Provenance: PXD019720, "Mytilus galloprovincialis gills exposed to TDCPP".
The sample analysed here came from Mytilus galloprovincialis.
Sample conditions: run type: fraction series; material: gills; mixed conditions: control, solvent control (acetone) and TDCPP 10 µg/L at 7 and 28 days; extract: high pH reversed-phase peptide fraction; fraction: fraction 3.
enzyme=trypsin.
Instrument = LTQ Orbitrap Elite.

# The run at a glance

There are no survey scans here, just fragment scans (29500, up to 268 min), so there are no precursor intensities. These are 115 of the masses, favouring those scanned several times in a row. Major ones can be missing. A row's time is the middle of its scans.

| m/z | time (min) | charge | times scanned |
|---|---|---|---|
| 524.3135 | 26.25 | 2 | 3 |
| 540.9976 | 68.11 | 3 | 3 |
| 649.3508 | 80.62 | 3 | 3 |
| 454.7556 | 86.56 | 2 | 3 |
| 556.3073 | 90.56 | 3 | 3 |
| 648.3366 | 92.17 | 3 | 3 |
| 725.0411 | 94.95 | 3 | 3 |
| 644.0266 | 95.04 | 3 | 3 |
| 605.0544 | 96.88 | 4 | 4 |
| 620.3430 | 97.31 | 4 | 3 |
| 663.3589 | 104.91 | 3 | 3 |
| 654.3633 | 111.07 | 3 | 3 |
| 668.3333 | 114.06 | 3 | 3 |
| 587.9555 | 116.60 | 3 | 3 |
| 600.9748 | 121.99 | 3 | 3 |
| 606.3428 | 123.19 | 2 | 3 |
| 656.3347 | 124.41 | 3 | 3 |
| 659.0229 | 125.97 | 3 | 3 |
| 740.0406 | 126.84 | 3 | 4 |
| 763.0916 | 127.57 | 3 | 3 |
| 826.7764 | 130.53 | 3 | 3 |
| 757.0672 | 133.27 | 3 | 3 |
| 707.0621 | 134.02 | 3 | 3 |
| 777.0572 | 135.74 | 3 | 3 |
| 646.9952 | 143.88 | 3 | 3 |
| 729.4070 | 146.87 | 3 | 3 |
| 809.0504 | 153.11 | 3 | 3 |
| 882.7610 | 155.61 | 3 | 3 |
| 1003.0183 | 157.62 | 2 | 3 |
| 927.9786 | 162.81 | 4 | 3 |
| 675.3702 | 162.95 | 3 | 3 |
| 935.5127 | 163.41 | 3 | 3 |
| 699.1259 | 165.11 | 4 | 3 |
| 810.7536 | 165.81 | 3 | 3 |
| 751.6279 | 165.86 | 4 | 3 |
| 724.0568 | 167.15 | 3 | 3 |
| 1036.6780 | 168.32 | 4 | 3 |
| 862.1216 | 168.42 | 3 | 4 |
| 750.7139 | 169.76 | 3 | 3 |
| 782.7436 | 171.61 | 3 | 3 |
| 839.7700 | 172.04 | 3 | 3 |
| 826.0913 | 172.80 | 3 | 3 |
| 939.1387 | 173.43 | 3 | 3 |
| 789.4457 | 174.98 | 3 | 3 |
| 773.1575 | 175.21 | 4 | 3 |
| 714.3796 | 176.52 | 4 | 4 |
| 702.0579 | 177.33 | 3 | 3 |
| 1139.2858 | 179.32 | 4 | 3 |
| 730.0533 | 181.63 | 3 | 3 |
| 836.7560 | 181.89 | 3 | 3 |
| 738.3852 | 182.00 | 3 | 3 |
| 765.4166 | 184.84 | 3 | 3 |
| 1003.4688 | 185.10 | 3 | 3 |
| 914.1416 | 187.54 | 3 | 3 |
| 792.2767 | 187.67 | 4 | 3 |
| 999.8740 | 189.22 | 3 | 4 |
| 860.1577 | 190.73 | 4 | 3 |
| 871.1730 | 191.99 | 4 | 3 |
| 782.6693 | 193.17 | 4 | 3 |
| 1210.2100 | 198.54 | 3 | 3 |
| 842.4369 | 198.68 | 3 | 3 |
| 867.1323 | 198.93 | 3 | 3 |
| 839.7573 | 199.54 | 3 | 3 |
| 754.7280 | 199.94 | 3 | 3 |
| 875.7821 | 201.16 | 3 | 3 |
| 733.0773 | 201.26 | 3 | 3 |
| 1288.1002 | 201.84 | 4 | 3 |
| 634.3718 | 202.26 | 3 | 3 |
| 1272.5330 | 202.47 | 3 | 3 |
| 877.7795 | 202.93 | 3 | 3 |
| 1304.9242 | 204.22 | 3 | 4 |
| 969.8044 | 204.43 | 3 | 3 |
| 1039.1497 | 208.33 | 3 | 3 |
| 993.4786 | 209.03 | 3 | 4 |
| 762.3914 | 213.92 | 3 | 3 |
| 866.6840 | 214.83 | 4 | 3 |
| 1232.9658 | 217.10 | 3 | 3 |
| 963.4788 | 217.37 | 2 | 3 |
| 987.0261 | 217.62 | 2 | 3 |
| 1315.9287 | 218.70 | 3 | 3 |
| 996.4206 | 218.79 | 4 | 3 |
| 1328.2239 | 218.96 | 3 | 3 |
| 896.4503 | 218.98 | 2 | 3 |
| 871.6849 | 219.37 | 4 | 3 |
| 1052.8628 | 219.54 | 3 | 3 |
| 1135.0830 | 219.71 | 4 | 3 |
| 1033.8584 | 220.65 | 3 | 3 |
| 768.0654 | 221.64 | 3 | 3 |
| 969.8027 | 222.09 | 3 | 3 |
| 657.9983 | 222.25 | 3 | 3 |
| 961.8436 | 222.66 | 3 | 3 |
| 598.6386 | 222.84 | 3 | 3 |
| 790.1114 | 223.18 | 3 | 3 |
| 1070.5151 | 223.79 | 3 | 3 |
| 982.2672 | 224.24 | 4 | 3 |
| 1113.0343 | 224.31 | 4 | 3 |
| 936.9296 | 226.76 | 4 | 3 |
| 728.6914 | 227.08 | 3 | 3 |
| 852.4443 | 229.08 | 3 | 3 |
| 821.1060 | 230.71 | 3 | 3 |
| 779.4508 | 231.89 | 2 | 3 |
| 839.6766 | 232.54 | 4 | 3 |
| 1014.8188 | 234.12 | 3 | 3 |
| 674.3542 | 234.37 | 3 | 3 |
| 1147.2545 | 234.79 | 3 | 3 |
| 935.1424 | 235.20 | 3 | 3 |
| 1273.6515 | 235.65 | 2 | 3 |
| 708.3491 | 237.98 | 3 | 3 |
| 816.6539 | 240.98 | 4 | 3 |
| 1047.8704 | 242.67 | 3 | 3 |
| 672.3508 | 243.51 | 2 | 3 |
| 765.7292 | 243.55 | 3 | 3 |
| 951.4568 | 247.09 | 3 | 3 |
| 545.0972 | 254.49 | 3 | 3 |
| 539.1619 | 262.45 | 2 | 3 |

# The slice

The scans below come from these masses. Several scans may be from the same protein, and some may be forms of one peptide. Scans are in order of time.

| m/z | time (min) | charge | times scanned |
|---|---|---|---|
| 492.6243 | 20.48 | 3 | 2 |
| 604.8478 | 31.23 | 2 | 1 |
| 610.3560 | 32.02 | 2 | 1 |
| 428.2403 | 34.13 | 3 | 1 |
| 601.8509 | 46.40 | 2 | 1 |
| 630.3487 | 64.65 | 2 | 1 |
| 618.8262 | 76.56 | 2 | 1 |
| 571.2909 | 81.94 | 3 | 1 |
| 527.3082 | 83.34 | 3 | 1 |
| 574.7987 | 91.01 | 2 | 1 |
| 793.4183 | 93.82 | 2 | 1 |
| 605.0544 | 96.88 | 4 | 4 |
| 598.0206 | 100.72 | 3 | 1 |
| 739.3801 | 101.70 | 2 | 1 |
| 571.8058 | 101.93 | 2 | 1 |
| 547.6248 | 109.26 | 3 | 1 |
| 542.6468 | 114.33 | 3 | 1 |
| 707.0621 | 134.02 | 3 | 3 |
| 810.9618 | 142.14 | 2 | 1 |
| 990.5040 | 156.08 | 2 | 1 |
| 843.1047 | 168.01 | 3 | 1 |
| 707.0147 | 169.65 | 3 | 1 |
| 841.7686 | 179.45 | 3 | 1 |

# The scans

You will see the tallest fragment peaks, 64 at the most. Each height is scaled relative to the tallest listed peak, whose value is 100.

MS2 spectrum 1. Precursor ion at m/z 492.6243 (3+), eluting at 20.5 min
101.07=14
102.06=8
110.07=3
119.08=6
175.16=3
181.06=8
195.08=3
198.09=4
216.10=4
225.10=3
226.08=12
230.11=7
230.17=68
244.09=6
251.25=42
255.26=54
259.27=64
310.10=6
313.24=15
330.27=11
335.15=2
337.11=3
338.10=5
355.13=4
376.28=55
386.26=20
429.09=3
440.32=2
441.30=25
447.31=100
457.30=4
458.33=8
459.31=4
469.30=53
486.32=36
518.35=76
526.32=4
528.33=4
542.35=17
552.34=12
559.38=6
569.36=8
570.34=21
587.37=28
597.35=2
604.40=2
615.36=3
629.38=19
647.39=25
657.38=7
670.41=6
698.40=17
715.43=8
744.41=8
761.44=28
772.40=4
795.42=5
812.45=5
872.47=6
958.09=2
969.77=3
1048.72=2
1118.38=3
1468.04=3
Candidate: QK(tmt)TQNEAAK(tmt), 99%
From: VWFA domain-containing protein (MGAL_10B052808, A0A8B6CB10)
Fragment ions: 376.28 [y1] | 447.31 [y2] | 518.35 [y3] | 647.39 [y4] | 761.44 [y5] | 486.32 [b2] | 587.37 [b3] | 715.43 [b4] | 629.38 [y4-H2O] | 744.41 [y5-NH3] | 872.47 [y6-NH3] | 469.30 [b2-NH3] | 569.36 [b3-H2O] | 570.34 [b3-NH3] | 698.40 [b4-NH3] | 812.45 [b5-NH3] | 101.07 [a1] | 458.33 [a2] | 559.38 [a3] | 216.10 [NE-CO internal] | 226.08 [NE-H2O internal] | 230.11 [TQ internal] | 244.09 [NE internal] | 441.30 [K(tmt)T-H2O internal] | 459.31 [K(tmt)T internal] | 102.06 [E immonium] | 230.17 [cleaved tag]

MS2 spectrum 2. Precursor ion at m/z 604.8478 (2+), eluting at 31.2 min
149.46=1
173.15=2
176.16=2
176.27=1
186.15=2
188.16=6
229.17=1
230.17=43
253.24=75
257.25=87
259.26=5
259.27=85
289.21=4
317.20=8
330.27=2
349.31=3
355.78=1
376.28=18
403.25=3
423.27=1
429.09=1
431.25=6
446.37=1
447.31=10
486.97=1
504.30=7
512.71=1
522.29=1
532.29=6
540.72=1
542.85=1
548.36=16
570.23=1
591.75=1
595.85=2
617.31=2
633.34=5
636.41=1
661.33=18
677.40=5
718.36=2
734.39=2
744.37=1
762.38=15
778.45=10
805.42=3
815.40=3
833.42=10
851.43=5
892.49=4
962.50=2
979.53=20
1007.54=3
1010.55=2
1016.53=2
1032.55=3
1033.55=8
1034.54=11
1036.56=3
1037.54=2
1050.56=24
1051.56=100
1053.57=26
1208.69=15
Candidate: (tmt)-SNTETAK(tmt), 99%
From: SGNH hydrolase-type esterase domain-containing protein (MGAL_10B078216, A0A8B6DEM6)
Fragment ions: 376.28 [y1] | 447.31 [y2] | 548.36 [y3] | 677.40 [y4] | 778.45 [y5] | 892.49 [y6] | 317.20 [b1] | 431.25 [b2] | 532.29 [b3] | 661.33 [b4] | 762.38 [b5] | 833.42 [b6] | 744.37 [b5-H2O] | 815.40 [b6-H2O] | 289.21 [a1] | 403.25 [a2] | 504.30 [a3] | 633.34 [a4] | 734.39 [a5] | 805.42 [a6] | 595.85 [prec-H2O(2+)] | 1208.69 [prec] | 230.17 [cleaved tag]

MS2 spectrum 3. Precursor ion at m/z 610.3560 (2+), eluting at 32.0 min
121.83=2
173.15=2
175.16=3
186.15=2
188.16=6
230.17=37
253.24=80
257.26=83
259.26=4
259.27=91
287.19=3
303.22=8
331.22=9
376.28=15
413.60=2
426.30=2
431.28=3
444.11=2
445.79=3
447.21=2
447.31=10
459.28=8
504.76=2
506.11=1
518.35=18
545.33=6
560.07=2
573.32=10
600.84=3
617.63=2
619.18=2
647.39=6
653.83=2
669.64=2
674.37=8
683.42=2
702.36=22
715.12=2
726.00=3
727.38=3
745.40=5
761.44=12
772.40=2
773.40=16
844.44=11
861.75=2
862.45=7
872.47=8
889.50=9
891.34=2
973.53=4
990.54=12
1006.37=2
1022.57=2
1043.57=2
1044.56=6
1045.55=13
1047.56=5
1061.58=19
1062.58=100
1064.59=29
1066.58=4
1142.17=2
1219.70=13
Against scan 1, this peptide measures about 256.15 Da lighter. Recurring here: scan 1's y1, y2, y3, y4 and y5. Moved by the same mass: scan 1's b3 to 331.22 (b1 here), b4 to 459.28 (b2 here).
Candidate: (tmt)-TQNEAAK(tmt), 99%
From: VWFA domain-containing protein (MGAL_10B052808, A0A8B6CB10)
Fragment ions: 376.28 [y1] | 447.31 [y2] | 518.35 [y3] | 647.39 [y4] | 761.44 [y5] | 889.50 [y6] | 331.22 [b1] | 459.28 [b2] | 573.32 [b3] | 702.36 [b4] | 773.40 [b5] | 844.44 [b6] | 872.47 [y6-NH3] | 303.22 [a1] | 431.28 [a2] | 545.33 [a3] | 674.37 [a4] | 745.40 [a5] | 1219.70 [prec] | 230.17 [cleaved tag]

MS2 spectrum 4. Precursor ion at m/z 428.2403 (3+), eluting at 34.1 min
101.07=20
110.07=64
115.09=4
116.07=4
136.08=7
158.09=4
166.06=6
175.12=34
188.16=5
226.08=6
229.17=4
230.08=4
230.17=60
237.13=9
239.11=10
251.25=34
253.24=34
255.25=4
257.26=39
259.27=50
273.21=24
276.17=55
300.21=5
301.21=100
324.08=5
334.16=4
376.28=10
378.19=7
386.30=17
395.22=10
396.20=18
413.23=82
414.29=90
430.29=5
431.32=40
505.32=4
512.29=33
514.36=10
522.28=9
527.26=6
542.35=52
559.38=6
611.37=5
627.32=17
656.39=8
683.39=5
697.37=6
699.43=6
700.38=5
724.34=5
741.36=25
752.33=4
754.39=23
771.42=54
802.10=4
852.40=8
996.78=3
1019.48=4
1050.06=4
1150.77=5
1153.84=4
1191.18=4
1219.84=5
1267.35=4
Candidate: (tmt)-ALQNDVHTR, 99%
From: Nesprin-1 (MGAL_10B088968, A0A8B6F2T3)
Fragment ions: 175.12 [y1] | 276.17 [y2] | 413.23 [y3] | 512.29 [y4] | 627.32 [y5] | 741.36 [y6] | 301.21 [b1] | 414.29 [b2] | 542.35 [b3] | 656.39 [b4] | 771.42 [b5] | 158.09 [y1-NH3] | 395.22 [y3-H2O] | 396.20 [y3-NH3] | 724.34 [y6-NH3] | 852.40 [y7-NH3] | 754.39 [b5-NH3] | 273.21 [a1] | 386.30 [a2] | 514.36 [a3] | 230.08 [ND internal] | 237.13 [VH internal] | 239.11 [HT internal] | 101.07 [Q immonium] | 110.07 [H immonium] | 230.17 [cleaved tag]

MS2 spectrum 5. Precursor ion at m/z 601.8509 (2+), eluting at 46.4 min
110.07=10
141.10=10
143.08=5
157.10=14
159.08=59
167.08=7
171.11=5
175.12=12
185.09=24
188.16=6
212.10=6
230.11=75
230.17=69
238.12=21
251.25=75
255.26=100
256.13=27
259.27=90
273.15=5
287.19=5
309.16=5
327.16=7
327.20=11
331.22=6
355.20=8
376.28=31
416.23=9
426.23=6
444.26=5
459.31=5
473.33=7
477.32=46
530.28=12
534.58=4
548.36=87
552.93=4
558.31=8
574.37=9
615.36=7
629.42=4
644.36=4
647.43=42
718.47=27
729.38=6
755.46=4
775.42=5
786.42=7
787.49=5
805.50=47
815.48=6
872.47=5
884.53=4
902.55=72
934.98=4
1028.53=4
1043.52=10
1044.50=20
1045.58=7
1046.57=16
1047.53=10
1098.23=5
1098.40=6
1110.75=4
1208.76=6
Candidate: SAAAPSAVATK(tmt), 99%
From: Large subunit ribosomal protein L37e (MGAL_10B070291, A0A8B6BGD5)
Fragment ions: 376.28 [y1] | 477.32 [y2] | 548.36 [y3] | 647.43 [y4] | 718.47 [y5] | 805.50 [y6] | 902.55 [y7] | 159.08 [b2] | 230.11 [b3] | 459.31 [y2-H2O] | 629.42 [y4-H2O] | 787.49 [y6-H2O] | 884.53 [y7-H2O] | 212.10 [b3-H2O] | 143.08 [AA internal] | 157.10 [PS-CO internal] | 167.08 [PS-H2O internal] | 171.11 [AV internal] | 185.09 [PS internal] | 238.12 [APS-H2O internal] | 256.13 [APS internal] | 327.16 [AAPS internal] | 355.20 [PSAV internal] | 426.23 [PSAVA internal] | 230.17 [cleaved tag]

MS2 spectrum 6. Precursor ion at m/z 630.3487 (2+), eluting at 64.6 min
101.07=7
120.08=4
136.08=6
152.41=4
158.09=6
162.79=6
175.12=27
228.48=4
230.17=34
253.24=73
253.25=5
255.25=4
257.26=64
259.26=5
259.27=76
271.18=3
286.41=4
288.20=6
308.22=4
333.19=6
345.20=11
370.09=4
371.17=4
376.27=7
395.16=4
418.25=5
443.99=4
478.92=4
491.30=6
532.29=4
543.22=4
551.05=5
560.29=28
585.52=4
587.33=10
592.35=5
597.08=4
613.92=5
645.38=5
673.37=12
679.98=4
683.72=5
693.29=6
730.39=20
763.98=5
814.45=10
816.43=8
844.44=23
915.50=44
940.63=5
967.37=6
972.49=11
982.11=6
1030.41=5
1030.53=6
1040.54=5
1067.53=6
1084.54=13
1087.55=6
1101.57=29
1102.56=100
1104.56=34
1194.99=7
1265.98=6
Candidate: (tmt)-DTNLGNQIR, 99%
From: Nesprin-1 (MGAL_10B088968, A0A8B6F2T3)
Fragment ions: 175.12 [y1] | 288.20 [y2] | 587.33 [y5] | 814.45 [y7] | 915.50 [y8] | 345.20 [b1] | 560.29 [b3] | 673.37 [b4] | 730.39 [b5] | 844.44 [b6] | 972.49 [b7] | 158.09 [y1-NH3] | 271.18 [y2-NH3] | 418.25 [a2] | 532.29 [a3] | 645.38 [a4] | 101.07 [Q immonium] | 230.17 [cleaved tag]

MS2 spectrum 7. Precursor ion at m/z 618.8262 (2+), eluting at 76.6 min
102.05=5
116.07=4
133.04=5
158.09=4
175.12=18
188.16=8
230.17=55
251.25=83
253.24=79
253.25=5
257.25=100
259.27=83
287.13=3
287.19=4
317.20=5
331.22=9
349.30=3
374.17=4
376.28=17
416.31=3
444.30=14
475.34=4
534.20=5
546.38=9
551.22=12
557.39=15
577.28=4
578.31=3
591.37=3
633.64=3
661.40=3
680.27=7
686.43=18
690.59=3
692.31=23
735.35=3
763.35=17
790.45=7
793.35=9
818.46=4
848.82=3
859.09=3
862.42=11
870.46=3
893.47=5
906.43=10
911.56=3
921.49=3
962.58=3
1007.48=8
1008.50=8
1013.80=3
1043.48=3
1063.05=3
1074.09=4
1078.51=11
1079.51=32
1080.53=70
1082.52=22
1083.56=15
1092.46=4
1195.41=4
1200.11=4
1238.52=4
Candidate: (tmt)-TLLEC(cam)SER, 90%
From: Nesprin-1 (MGAL_10B088968, A0A8B6F2T3)
Fragment ions: 175.12 [y1] | 551.22 [y4] | 680.27 [y5] | 793.35 [y6] | 906.43 [y7] | 331.22 [b1] | 444.30 [b2] | 557.39 [b3] | 686.43 [b4] | 158.09 [y1-NH3] | 287.13 [y2-NH3] | 374.17 [y3-NH3] | 534.20 [y4-NH3] | 416.31 [a2] | 102.05 [E immonium] | 133.04 [C(cam) immonium] | 230.17 [cleaved tag]

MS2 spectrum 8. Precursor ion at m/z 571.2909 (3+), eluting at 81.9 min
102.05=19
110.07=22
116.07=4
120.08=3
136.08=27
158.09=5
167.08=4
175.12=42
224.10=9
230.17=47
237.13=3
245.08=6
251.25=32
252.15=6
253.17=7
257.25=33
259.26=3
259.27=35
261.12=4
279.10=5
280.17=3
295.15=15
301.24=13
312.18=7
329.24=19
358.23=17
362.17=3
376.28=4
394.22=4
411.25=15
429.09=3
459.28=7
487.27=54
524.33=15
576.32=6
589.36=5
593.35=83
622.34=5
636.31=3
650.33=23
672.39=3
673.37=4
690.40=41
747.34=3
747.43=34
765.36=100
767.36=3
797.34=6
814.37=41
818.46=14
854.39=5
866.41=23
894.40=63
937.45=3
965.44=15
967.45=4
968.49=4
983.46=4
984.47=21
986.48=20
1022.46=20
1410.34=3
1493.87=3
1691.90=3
Candidate: not identified

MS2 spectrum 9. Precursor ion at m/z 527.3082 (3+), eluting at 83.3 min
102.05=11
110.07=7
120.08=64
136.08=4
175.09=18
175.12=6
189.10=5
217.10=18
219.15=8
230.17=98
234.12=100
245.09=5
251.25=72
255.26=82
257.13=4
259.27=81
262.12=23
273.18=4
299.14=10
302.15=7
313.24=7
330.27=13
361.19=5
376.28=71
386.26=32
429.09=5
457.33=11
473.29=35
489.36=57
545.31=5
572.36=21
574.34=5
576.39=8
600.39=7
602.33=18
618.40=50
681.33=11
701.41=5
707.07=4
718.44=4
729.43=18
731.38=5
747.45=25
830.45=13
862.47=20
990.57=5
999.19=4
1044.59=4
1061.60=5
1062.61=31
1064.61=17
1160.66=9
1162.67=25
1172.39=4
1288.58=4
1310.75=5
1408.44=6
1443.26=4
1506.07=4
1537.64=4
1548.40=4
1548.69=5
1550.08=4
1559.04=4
Candidate: NFVK(tmt)DEELK(tmt), 99%
From: DPY30 domain-containing protein (MGAL_10B061985, A0A8B6HE47)
Fragment ions: 376.28 [y1] | 489.36 [y2] | 618.40 [y3] | 747.45 [y4] | 862.47 [y5] | 262.12 [b2] | 361.19 [b3] | 718.44 [b4] | 600.39 [y3-H2O] | 729.43 [y4-H2O] | 245.09 [b2-NH3] | 701.41 [b4-NH3] | 234.12 [a2] | 572.36 [VK(tmt)D internal] | 602.33 [K(tmt)DE internal] | 731.38 [K(tmt)DEE internal] | 102.05 [E immonium] | 120.08 [F immonium] | 230.17 [cleaved tag]

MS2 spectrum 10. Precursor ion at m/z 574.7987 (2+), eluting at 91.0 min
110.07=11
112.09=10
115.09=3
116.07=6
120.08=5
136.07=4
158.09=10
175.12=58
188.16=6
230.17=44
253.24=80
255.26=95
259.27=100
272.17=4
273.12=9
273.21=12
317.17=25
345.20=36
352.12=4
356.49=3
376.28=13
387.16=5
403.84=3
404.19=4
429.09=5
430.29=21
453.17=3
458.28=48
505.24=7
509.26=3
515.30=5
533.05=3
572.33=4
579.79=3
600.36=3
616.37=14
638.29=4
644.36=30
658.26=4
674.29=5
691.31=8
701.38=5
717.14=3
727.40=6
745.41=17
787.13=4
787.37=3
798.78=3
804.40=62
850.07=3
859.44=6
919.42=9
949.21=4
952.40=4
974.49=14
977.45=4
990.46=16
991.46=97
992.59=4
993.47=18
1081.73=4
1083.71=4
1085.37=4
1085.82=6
Candidate: (tmt)-DLWTNDR, 99%
From: Uncharacterized protein (MGAL_10B063965, A0A8B6E9W8)
Fragment ions: 175.12 [y1] | 404.19 [y3] | 505.24 [y4] | 691.31 [y5] | 804.40 [y6] | 345.20 [b1] | 458.28 [b2] | 644.36 [b3] | 745.41 [b4] | 859.44 [b5] | 974.49 [b6] | 158.09 [y1-NH3] | 273.12 [y2-NH3] | 387.16 [y3-NH3] | 674.29 [y5-NH3] | 787.37 [y6-NH3] | 727.40 [b4-H2O] | 430.29 [a2] | 616.37 [a3] | 112.09 [R-NH3 immonium] | 230.17 [cleaved tag]

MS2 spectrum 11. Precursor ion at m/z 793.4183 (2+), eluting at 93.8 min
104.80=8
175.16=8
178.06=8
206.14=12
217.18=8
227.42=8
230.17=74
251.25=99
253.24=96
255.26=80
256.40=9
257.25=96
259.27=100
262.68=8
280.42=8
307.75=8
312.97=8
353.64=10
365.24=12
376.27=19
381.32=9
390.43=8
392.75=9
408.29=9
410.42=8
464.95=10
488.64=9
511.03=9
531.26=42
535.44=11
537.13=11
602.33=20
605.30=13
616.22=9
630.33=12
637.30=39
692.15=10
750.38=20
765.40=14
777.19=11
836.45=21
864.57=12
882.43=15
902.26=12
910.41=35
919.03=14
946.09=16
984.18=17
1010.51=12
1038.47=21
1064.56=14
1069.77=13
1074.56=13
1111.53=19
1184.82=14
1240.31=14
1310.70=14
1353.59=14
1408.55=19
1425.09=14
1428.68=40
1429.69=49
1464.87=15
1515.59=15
Candidate: (tmt)-YEDLC(cam)QTAK(tmt), 90%
From: Nesprin-1 (MGAL_10B088968, A0A8B6F2T3)
Fragment ions: 376.27 [y1] | 836.45 [y5] | 1064.56 [y7] | 637.30 [b3] | 750.38 [b4] | 910.41 [b5] | 1038.47 [b6] | 365.24 [a1] | 882.43 [a5] | 230.17 [cleaved tag]

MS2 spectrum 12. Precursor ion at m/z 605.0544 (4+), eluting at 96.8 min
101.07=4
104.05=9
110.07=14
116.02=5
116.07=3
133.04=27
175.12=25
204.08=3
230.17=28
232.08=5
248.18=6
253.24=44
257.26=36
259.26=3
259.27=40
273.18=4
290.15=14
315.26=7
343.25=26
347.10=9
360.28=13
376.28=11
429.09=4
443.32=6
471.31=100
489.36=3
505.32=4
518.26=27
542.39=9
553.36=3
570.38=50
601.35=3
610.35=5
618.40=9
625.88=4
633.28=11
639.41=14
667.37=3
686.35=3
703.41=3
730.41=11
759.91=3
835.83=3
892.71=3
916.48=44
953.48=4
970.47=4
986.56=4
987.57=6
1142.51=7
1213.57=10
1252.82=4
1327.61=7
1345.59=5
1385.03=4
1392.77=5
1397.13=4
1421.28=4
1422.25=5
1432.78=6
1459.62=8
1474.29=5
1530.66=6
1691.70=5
Candidate: (tmt)-LQVC(cam)ADMAGDK(tmt)HDVEDR, 99%
From: Nesprin-1 (MGAL_10B088968, A0A8B6F2T3)
Fragment ions: 175.12 [y1] | 290.15 [y2] | 518.26 [y4] | 633.28 [y5] | 343.25 [b1] | 471.31 [b2] | 570.38 [b3] | 730.41 [b4] | 916.48 [b6] | 553.36 [b3-NH3] | 315.26 [a1] | 443.32 [a2] | 542.39 [a3] | 204.08 [C(cam)A-CO internal] | 232.08 [C(cam)A internal] | 347.10 [C(cam)AD internal] | 601.35 [AGDK(tmt) internal] | 610.35 [DK(tmt)H internal] | 101.07 [Q immonium] | 104.05 [M immonium] | 110.07 [H immonium] | 133.04 [C(cam) immonium] | 230.17 [cleaved tag]

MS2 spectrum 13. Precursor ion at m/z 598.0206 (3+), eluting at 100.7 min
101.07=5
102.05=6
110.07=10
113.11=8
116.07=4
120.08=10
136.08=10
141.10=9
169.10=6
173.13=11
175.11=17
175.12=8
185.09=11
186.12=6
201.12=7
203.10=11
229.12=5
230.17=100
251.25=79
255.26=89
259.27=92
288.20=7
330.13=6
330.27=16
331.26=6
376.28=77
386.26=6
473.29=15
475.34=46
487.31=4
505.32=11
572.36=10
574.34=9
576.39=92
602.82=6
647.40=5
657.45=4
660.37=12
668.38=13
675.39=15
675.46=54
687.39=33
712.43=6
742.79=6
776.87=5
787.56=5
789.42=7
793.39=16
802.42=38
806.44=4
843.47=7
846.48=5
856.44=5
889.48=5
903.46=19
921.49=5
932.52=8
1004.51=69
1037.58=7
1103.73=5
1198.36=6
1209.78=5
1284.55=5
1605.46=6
Candidate: TTDK(tmt)VDDIVTVK(tmt), 99%
From: Coactosin-like protein (MGAL_10B065648, A0A8B6FSW2)
Fragment ions: 376.28 [y1] | 475.34 [y2] | 576.39 [y3] | 675.46 [y4] | 203.10 [b2] | 675.39 [b4] | 889.48 [b6] | 1004.51 [b7] | 657.45 [y4-H2O] | 386.26 [y5-NH3(2+)] | 185.09 [b2-H2O] | 175.11 [a2] | 330.13 [VDD internal] | 572.36 [DK(tmt)V internal] | 574.34 [TDK(tmt) internal] | 687.39 [DK(tmt)VD internal] | 230.17 [cleaved tag]

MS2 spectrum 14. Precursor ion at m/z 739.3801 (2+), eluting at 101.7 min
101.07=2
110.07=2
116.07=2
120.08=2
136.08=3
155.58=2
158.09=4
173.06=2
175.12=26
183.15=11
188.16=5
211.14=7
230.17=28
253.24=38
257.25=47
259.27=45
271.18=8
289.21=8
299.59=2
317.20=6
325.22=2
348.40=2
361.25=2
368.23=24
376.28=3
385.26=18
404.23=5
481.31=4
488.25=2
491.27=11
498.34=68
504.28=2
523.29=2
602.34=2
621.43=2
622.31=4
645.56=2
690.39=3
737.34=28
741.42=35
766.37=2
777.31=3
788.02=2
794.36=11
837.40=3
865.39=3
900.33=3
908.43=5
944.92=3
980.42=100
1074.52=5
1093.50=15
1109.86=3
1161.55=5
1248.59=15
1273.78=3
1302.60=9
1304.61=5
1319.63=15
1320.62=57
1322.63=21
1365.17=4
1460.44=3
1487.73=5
Candidate: (tmt)-SSSMDGADIPLR, 99%
From: Uncharacterized protein (MGAL_10B087404, A0A8B6FSV1)
Fragment ions: 175.12 [y1] | 385.26 [y3] | 498.34 [y4] | 741.42 [y7] | 1074.52 [y10] | 1161.55 [y11] | 317.20 [b1] | 404.23 [b2] | 491.27 [b3] | 622.31 [b4] | 737.34 [b5] | 794.36 [b6] | 865.39 [b7] | 980.42 [b8] | 1093.50 [b9] | 158.09 [y1-NH3] | 271.18 [y2-NH3] | 368.23 [y3-NH3] | 481.31 [y4-NH3] | 289.21 [a1] | 837.40 [a7] | 173.06 [DG internal] | 183.15 [IP-CO internal] | 211.14 [IP internal] | 230.17 [cleaved tag]

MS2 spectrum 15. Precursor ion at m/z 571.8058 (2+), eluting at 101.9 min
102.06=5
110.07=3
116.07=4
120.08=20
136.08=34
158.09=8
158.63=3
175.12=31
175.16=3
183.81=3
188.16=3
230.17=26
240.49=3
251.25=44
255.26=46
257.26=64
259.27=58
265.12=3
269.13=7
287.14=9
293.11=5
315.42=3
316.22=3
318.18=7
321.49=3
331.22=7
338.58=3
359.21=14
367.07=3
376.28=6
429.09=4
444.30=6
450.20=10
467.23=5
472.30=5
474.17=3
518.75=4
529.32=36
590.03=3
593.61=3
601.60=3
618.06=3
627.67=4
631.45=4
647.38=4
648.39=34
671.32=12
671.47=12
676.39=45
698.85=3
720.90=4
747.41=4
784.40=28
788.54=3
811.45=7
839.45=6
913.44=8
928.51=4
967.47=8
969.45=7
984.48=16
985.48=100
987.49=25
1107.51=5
Candidate: (tmt)-ELGFYER, 99%
From: Uncharacterized protein (MGAL_10B063965, A0A8B6E9W8)
Fragment ions: 175.12 [y1] | 467.23 [y3] | 671.32 [y5] | 784.40 [y6] | 359.21 [b1] | 472.30 [b2] | 529.32 [b3] | 676.39 [b4] | 839.45 [b5] | 158.09 [y1-NH3] | 287.14 [y2-NH3] | 450.20 [y3-NH3] | 331.22 [a1] | 444.30 [a2] | 648.39 [a4] | 811.45 [a5] | 318.18 [LGF internal] | 102.06 [E immonium] | 120.08 [F immonium] | 136.08 [Y immonium] | 230.17 [cleaved tag]

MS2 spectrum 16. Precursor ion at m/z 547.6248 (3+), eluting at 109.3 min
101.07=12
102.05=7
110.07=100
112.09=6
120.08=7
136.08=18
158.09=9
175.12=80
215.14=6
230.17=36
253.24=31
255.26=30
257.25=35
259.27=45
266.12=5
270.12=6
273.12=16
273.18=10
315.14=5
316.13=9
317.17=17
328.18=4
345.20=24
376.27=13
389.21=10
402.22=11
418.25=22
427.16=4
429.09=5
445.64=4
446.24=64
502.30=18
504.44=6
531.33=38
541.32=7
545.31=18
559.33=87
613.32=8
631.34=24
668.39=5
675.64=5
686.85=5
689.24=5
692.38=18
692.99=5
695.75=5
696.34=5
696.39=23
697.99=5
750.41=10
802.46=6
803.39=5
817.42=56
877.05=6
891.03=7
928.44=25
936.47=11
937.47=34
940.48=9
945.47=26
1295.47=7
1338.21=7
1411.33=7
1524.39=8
Candidate: (tmt)-DTIHQWELVDR, 99%
From: Nesprin-1 (MGAL_10B088968, A0A8B6F2T3)
Fragment ions: 175.12 [y1] | 389.21 [y3] | 502.30 [y4] | 631.34 [y5] | 817.42 [y6] | 945.47 [y7] | 345.20 [b1] | 446.24 [b2] | 559.33 [b3] | 696.39 [b4] | 158.09 [y1-NH3] | 273.12 [y2-NH3] | 613.32 [y5-H2O] | 928.44 [y7-NH3] | 541.32 [b3-H2O] | 418.25 [a2] | 531.33 [a3] | 668.39 [a4] | 215.14 [TI internal] | 266.12 [HQ internal] | 315.14 [QW internal] | 316.13 [WE internal] | 328.18 [LVD internal] | 101.07 [Q immonium] | 102.05 [E immonium] | 110.07 [H immonium] | 112.09 [R-NH3 immonium] | 230.17 [cleaved tag]

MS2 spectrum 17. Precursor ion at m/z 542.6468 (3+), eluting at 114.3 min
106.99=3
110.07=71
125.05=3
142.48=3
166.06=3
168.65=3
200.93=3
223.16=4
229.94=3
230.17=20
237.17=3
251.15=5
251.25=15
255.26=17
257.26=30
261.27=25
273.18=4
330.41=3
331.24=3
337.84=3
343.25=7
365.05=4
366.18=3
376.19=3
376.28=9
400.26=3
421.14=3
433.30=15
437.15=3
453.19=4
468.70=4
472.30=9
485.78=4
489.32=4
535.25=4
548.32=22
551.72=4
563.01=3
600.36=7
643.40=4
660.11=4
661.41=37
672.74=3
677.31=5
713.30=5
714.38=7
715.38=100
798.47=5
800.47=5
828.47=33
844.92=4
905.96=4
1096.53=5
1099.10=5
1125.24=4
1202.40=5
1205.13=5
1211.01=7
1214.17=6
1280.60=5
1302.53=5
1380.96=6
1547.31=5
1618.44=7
Candidate: (tmt)-LEQDLHLDGK(tmt), 99%
From: Interleukin enhancer-binding factor 2 (MGAL_10B013438, A0A8B6HEK0)
Fragment ions: 376.28 [y1] | 433.30 [y2] | 548.32 [y3] | 661.41 [y4] | 798.47 [y5] | 343.25 [b1] | 472.30 [b2] | 600.36 [b3] | 715.38 [b4] | 828.47 [b5] | 643.40 [y4-H2O] | 800.47 [a5] | 223.16 [LH-CO internal] | 251.15 [LH internal] | 110.07 [H immonium] | 230.17 [cleaved tag]

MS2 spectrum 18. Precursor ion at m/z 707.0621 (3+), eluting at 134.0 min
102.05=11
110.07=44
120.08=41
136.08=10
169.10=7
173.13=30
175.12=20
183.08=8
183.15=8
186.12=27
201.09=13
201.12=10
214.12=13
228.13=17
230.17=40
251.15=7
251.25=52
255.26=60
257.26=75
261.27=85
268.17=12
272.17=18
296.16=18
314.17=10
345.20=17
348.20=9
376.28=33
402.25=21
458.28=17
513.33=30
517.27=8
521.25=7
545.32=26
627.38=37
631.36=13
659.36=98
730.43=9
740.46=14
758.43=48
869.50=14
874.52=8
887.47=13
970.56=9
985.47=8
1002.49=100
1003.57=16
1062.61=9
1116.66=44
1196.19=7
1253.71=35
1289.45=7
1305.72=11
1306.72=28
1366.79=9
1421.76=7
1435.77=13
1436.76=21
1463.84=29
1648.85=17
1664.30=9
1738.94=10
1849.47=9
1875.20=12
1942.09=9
Candidate: (ac)-ASINVEPLHLEK(tmt)DINR, 99%
From: Protein lin-7 homolog (MGAL_10B090733, A0A8B6GKF6)
Fragment ions: 175.12 [y1] | 402.25 [y3] | 517.27 [y4] | 874.52 [y5] | 1003.57 [y6] | 1116.66 [y7] | 1253.71 [y8] | 1366.79 [y9] | 1463.84 [y10] | 201.09 [b2] | 314.17 [b3] | 183.08 [b2-H2O] | 296.16 [b3-H2O] | 102.05 [E immonium] | 110.07 [H immonium] | 230.17 [cleaved tag]
Likely co-fragmented peptide: (tmt)-DISNVEDFTELNHK(tmt), charge 3, m/z 707.04; its peaks: 376.28 [y1] | 458.28 [b2] | 513.33 [y2] | 545.32 [b3] | 627.38 [y3] | 659.36 [b4] | 740.46 [y4] | 758.43 [b5] | 887.47 [b6] | 970.56 [y6] | 1002.49 [b7]

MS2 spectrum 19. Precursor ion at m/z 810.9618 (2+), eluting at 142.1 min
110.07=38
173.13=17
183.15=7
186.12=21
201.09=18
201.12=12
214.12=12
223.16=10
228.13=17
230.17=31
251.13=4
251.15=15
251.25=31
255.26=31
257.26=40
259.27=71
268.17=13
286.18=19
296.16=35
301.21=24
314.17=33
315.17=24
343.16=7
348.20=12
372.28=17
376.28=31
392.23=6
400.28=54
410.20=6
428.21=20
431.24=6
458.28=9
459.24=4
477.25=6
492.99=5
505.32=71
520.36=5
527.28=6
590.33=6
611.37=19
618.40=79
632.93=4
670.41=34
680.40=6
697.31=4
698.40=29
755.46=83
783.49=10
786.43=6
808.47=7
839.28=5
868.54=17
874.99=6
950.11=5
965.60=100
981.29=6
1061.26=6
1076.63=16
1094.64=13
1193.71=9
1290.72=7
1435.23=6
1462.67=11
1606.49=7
Relative to scan 18, the neutral mass is about 498.26 Da lighter. Recurring here: scan 18's b2 and b3. Moved by the same mass: scan 18's y5 to 376.28 (y1 here), y6 to 505.32 (y2 here), y7 to 618.40 (y3 here), y8 to 755.46 (y4 here), y9 to 868.54 (y5 here).
Candidate: (ac)-ASINVEPLHLEK(tmt), 99%
From: Protein lin-7 homolog (MGAL_10B090733, A0A8B6GKF6)
Fragment ions: 376.28 [y1] | 505.32 [y2] | 618.40 [y3] | 755.46 [y4] | 868.54 [y5] | 965.60 [y6] | 1094.64 [y7] | 1193.71 [y8] | 201.09 [b2] | 314.17 [b3] | 428.21 [b4] | 527.28 [b5] | 1076.63 [y7-H2O] | 1290.72 [y9-NH3] | 296.16 [b3-H2O] | 410.20 [b4-H2O] | 286.18 [a3] | 173.13 [SI-CO internal] | 186.12 [NV-CO internal] | 201.12 [SI internal] | 214.12 [NV internal] | 223.16 [LH-CO internal] | 228.13 [IN internal] | 251.15 [LH internal] | 315.17 [SIN internal] | 343.16 [NVE internal] | 348.20 [PLH internal] | 477.25 [EPLH internal] | 590.33 [PLHLE internal] | 110.07 [H immonium] | 230.17 [cleaved tag]

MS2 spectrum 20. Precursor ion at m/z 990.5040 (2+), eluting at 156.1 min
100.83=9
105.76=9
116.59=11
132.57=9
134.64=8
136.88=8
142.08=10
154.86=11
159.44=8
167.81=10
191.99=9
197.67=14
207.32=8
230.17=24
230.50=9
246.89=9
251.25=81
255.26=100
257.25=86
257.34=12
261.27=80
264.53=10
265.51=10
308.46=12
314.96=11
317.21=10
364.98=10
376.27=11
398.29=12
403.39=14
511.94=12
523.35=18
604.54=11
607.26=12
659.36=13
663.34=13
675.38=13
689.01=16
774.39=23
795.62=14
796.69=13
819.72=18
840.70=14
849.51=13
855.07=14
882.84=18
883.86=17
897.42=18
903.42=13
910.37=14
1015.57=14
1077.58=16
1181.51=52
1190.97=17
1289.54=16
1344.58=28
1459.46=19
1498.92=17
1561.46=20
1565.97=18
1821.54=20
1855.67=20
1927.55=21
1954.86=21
Candidate: (ac)-GSK(tmt)DDEYDYLFK(tmt), 90%
From: Ras-related protein Rab-11A (MGAL_10B039639, A0A8B6FM48)
Fragment ions: 376.27 [y1] | 523.35 [y2] | 1077.58 [y6] | 659.36 [b4] | 774.39 [b5] | 903.42 [b6] | 1181.51 [b8] | 1344.58 [b9] | 230.17 [cleaved tag]

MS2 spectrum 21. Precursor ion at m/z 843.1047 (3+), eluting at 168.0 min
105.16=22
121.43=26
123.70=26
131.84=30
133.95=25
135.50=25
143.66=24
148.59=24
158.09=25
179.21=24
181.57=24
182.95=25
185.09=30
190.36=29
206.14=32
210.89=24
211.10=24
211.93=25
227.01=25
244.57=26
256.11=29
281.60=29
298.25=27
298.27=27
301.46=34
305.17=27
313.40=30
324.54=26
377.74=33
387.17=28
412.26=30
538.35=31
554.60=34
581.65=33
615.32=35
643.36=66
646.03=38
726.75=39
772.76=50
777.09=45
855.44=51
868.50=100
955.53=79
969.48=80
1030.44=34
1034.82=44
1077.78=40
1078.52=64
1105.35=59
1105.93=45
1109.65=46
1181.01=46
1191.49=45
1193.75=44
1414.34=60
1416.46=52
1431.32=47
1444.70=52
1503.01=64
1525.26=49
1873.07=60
Candidate: (tmt)-IANDPDNVFEVESPNGLQAIR, 90%
From: VWFA domain-containing protein (MGAL_10B052808, A0A8B6CB10)
Fragment ions: 868.50 [y8] | 955.53 [y9] | 643.36 [b4] | 855.44 [b6] | 969.48 [b7] | 158.09 [y1-NH3]

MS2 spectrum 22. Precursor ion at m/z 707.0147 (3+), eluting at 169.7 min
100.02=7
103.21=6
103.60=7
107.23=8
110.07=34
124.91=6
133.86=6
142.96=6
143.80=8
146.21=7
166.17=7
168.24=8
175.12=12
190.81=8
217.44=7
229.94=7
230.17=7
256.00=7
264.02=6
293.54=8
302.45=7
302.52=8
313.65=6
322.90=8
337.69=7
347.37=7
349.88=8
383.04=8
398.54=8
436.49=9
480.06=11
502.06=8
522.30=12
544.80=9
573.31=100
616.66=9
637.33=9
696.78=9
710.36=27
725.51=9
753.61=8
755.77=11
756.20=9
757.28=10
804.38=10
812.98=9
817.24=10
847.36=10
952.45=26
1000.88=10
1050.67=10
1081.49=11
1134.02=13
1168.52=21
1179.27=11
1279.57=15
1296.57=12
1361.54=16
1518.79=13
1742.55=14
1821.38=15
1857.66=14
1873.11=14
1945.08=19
Candidate: (tmt)-DIDHLQSEWEDYLAR, 99%
From: Nesprin-1 (MGAL_10B088968, A0A8B6F2T3)
Fragment ions: 175.12 [y1] | 522.30 [y4] | 637.33 [y5] | 952.45 [y7] | 1081.49 [y8] | 1168.52 [y9] | 1296.57 [y10] | 573.31 [b3] | 710.36 [b4] | 1279.57 [y10-NH3] | 110.07 [H immonium] | 230.17 [cleaved tag]

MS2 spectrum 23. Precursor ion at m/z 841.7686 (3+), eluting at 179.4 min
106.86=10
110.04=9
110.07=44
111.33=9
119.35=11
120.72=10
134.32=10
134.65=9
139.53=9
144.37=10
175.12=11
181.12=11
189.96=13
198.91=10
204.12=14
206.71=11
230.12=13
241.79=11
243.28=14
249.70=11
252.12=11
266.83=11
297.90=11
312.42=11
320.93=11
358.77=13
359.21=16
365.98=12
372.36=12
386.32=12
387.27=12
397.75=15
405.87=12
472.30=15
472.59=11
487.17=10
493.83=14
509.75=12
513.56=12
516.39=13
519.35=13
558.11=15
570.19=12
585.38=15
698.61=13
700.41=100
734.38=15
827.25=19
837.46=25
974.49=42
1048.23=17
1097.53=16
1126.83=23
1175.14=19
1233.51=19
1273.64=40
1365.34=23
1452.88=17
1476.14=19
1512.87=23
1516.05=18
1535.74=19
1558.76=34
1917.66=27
Candidate: (tmt)-ELLDHQGDIDALSDAAQDLVR, 99%
From: Nesprin-1 (MGAL_10B088968, A0A8B6F2T3)
Fragment ions: 175.12 [y1] | 387.27 [y3] | 974.49 [y9] | 1273.64 [y12] | 1558.76 [y15] | 359.21 [b1] | 472.30 [b2] | 585.38 [b3] | 700.41 [b4] | 837.46 [b5] | 110.07 [H immonium]

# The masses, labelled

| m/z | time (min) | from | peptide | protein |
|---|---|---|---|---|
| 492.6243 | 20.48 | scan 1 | QK(tmt)TQNEAAK(tmt) | VWFA domain-containing protein (A0A8B6CB10) |
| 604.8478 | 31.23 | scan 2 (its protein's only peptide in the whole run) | (tmt)-SNTETAK(tmt) | SGNH hydrolase-type esterase domain-containing protein (A0A8B6DEM6) (rests on one peptide) |
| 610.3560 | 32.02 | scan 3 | (tmt)-TQNEAAK(tmt) | VWFA domain-containing protein (A0A8B6CB10) |
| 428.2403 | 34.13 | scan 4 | (tmt)-ALQNDVHTR | Nesprin-1 (A0A8B6F2T3) |
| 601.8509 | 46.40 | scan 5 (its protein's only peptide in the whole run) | SAAAPSAVATK(tmt) | Large subunit ribosomal protein L37e (A0A8B6BGD5) (rests on one peptide) |
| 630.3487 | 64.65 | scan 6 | (tmt)-DTNLGNQIR | Nesprin-1 (A0A8B6F2T3) |
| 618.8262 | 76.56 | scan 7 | (tmt)-TLLEC(cam)SER | Nesprin-1 (A0A8B6F2T3) |
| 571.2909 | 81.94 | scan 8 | no label | - |
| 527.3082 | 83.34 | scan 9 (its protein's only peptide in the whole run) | NFVK(tmt)DEELK(tmt) | DPY30 domain-containing protein (A0A8B6HE47) (rests on one peptide) |
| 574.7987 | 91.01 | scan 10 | (tmt)-DLWTNDR | Uncharacterized protein (A0A8B6E9W8) |
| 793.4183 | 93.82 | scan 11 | (tmt)-YEDLC(cam)QTAK(tmt) | Nesprin-1 (A0A8B6F2T3) |
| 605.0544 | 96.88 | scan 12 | (tmt)-LQVC(cam)ADMAGDK(tmt)HDVEDR | Nesprin-1 (A0A8B6F2T3) |
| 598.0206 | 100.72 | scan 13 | TTDK(tmt)VDDIVTVK(tmt) | Coactosin-like protein (A0A8B6FSW2) |
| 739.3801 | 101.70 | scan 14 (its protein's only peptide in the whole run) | (tmt)-SSSMDGADIPLR | Uncharacterized protein (A0A8B6FSV1) (rests on one peptide) |
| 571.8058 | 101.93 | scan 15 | (tmt)-ELGFYER | Uncharacterized protein (A0A8B6E9W8) |
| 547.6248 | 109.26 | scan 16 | (tmt)-DTIHQWELVDR | Nesprin-1 (A0A8B6F2T3) |
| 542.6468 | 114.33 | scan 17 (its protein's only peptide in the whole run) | (tmt)-LEQDLHLDGK(tmt) | Interleukin enhancer-binding factor 2 (A0A8B6HEK0) (rests on one peptide) |
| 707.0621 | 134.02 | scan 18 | (ac)-ASINVEPLHLEK(tmt)DINR | Protein lin-7 homolog (A0A8B6GKF6) |
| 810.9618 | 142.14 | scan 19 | (ac)-ASINVEPLHLEK(tmt) | Protein lin-7 homolog (A0A8B6GKF6) |
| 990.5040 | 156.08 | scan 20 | (ac)-GSK(tmt)DDEYDYLFK(tmt) | Ras-related protein Rab-11A (A0A8B6FM48) |
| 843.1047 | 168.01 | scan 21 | (tmt)-IANDPDNVFEVESPNGLQAIR | VWFA domain-containing protein (A0A8B6CB10) |
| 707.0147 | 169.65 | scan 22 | (tmt)-DIDHLQSEWEDYLAR | Nesprin-1 (A0A8B6F2T3) |
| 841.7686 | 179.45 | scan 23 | (tmt)-ELLDHQGDIDALSDAAQDLVR | Nesprin-1 (A0A8B6F2T3) |

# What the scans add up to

- Scans 1, 3 and 21: 3 peptides of VWFA domain-containing protein (MGAL_10B052808, A0A8B6CB10). These scans cover residues 166-174 and 412-432 of its 443 residues.
- Scans 4, 6, 7, 11, 12, 16, 22 and 23: 8 peptides of Nesprin-1 (MGAL_10B088968, A0A8B6F2T3). These scans cover residues 642-650, 724-740, 998-1012, 1326-1334, 1686-1706, 1925-1933, 2661-2668 and 3447-3457 of its 3531 residues.
- Scans 10 and 15: 2 peptides of Uncharacterized protein (MGAL_10B063965, A0A8B6E9W8). These scans cover residues 89-95 and 122-128 of its 373 residues.
- Scans 18 and 19: 2 peptides of Protein lin-7 homolog (MGAL_10B090733, A0A8B6GKF6). These scans cover residues 2-17 of its 198 residues.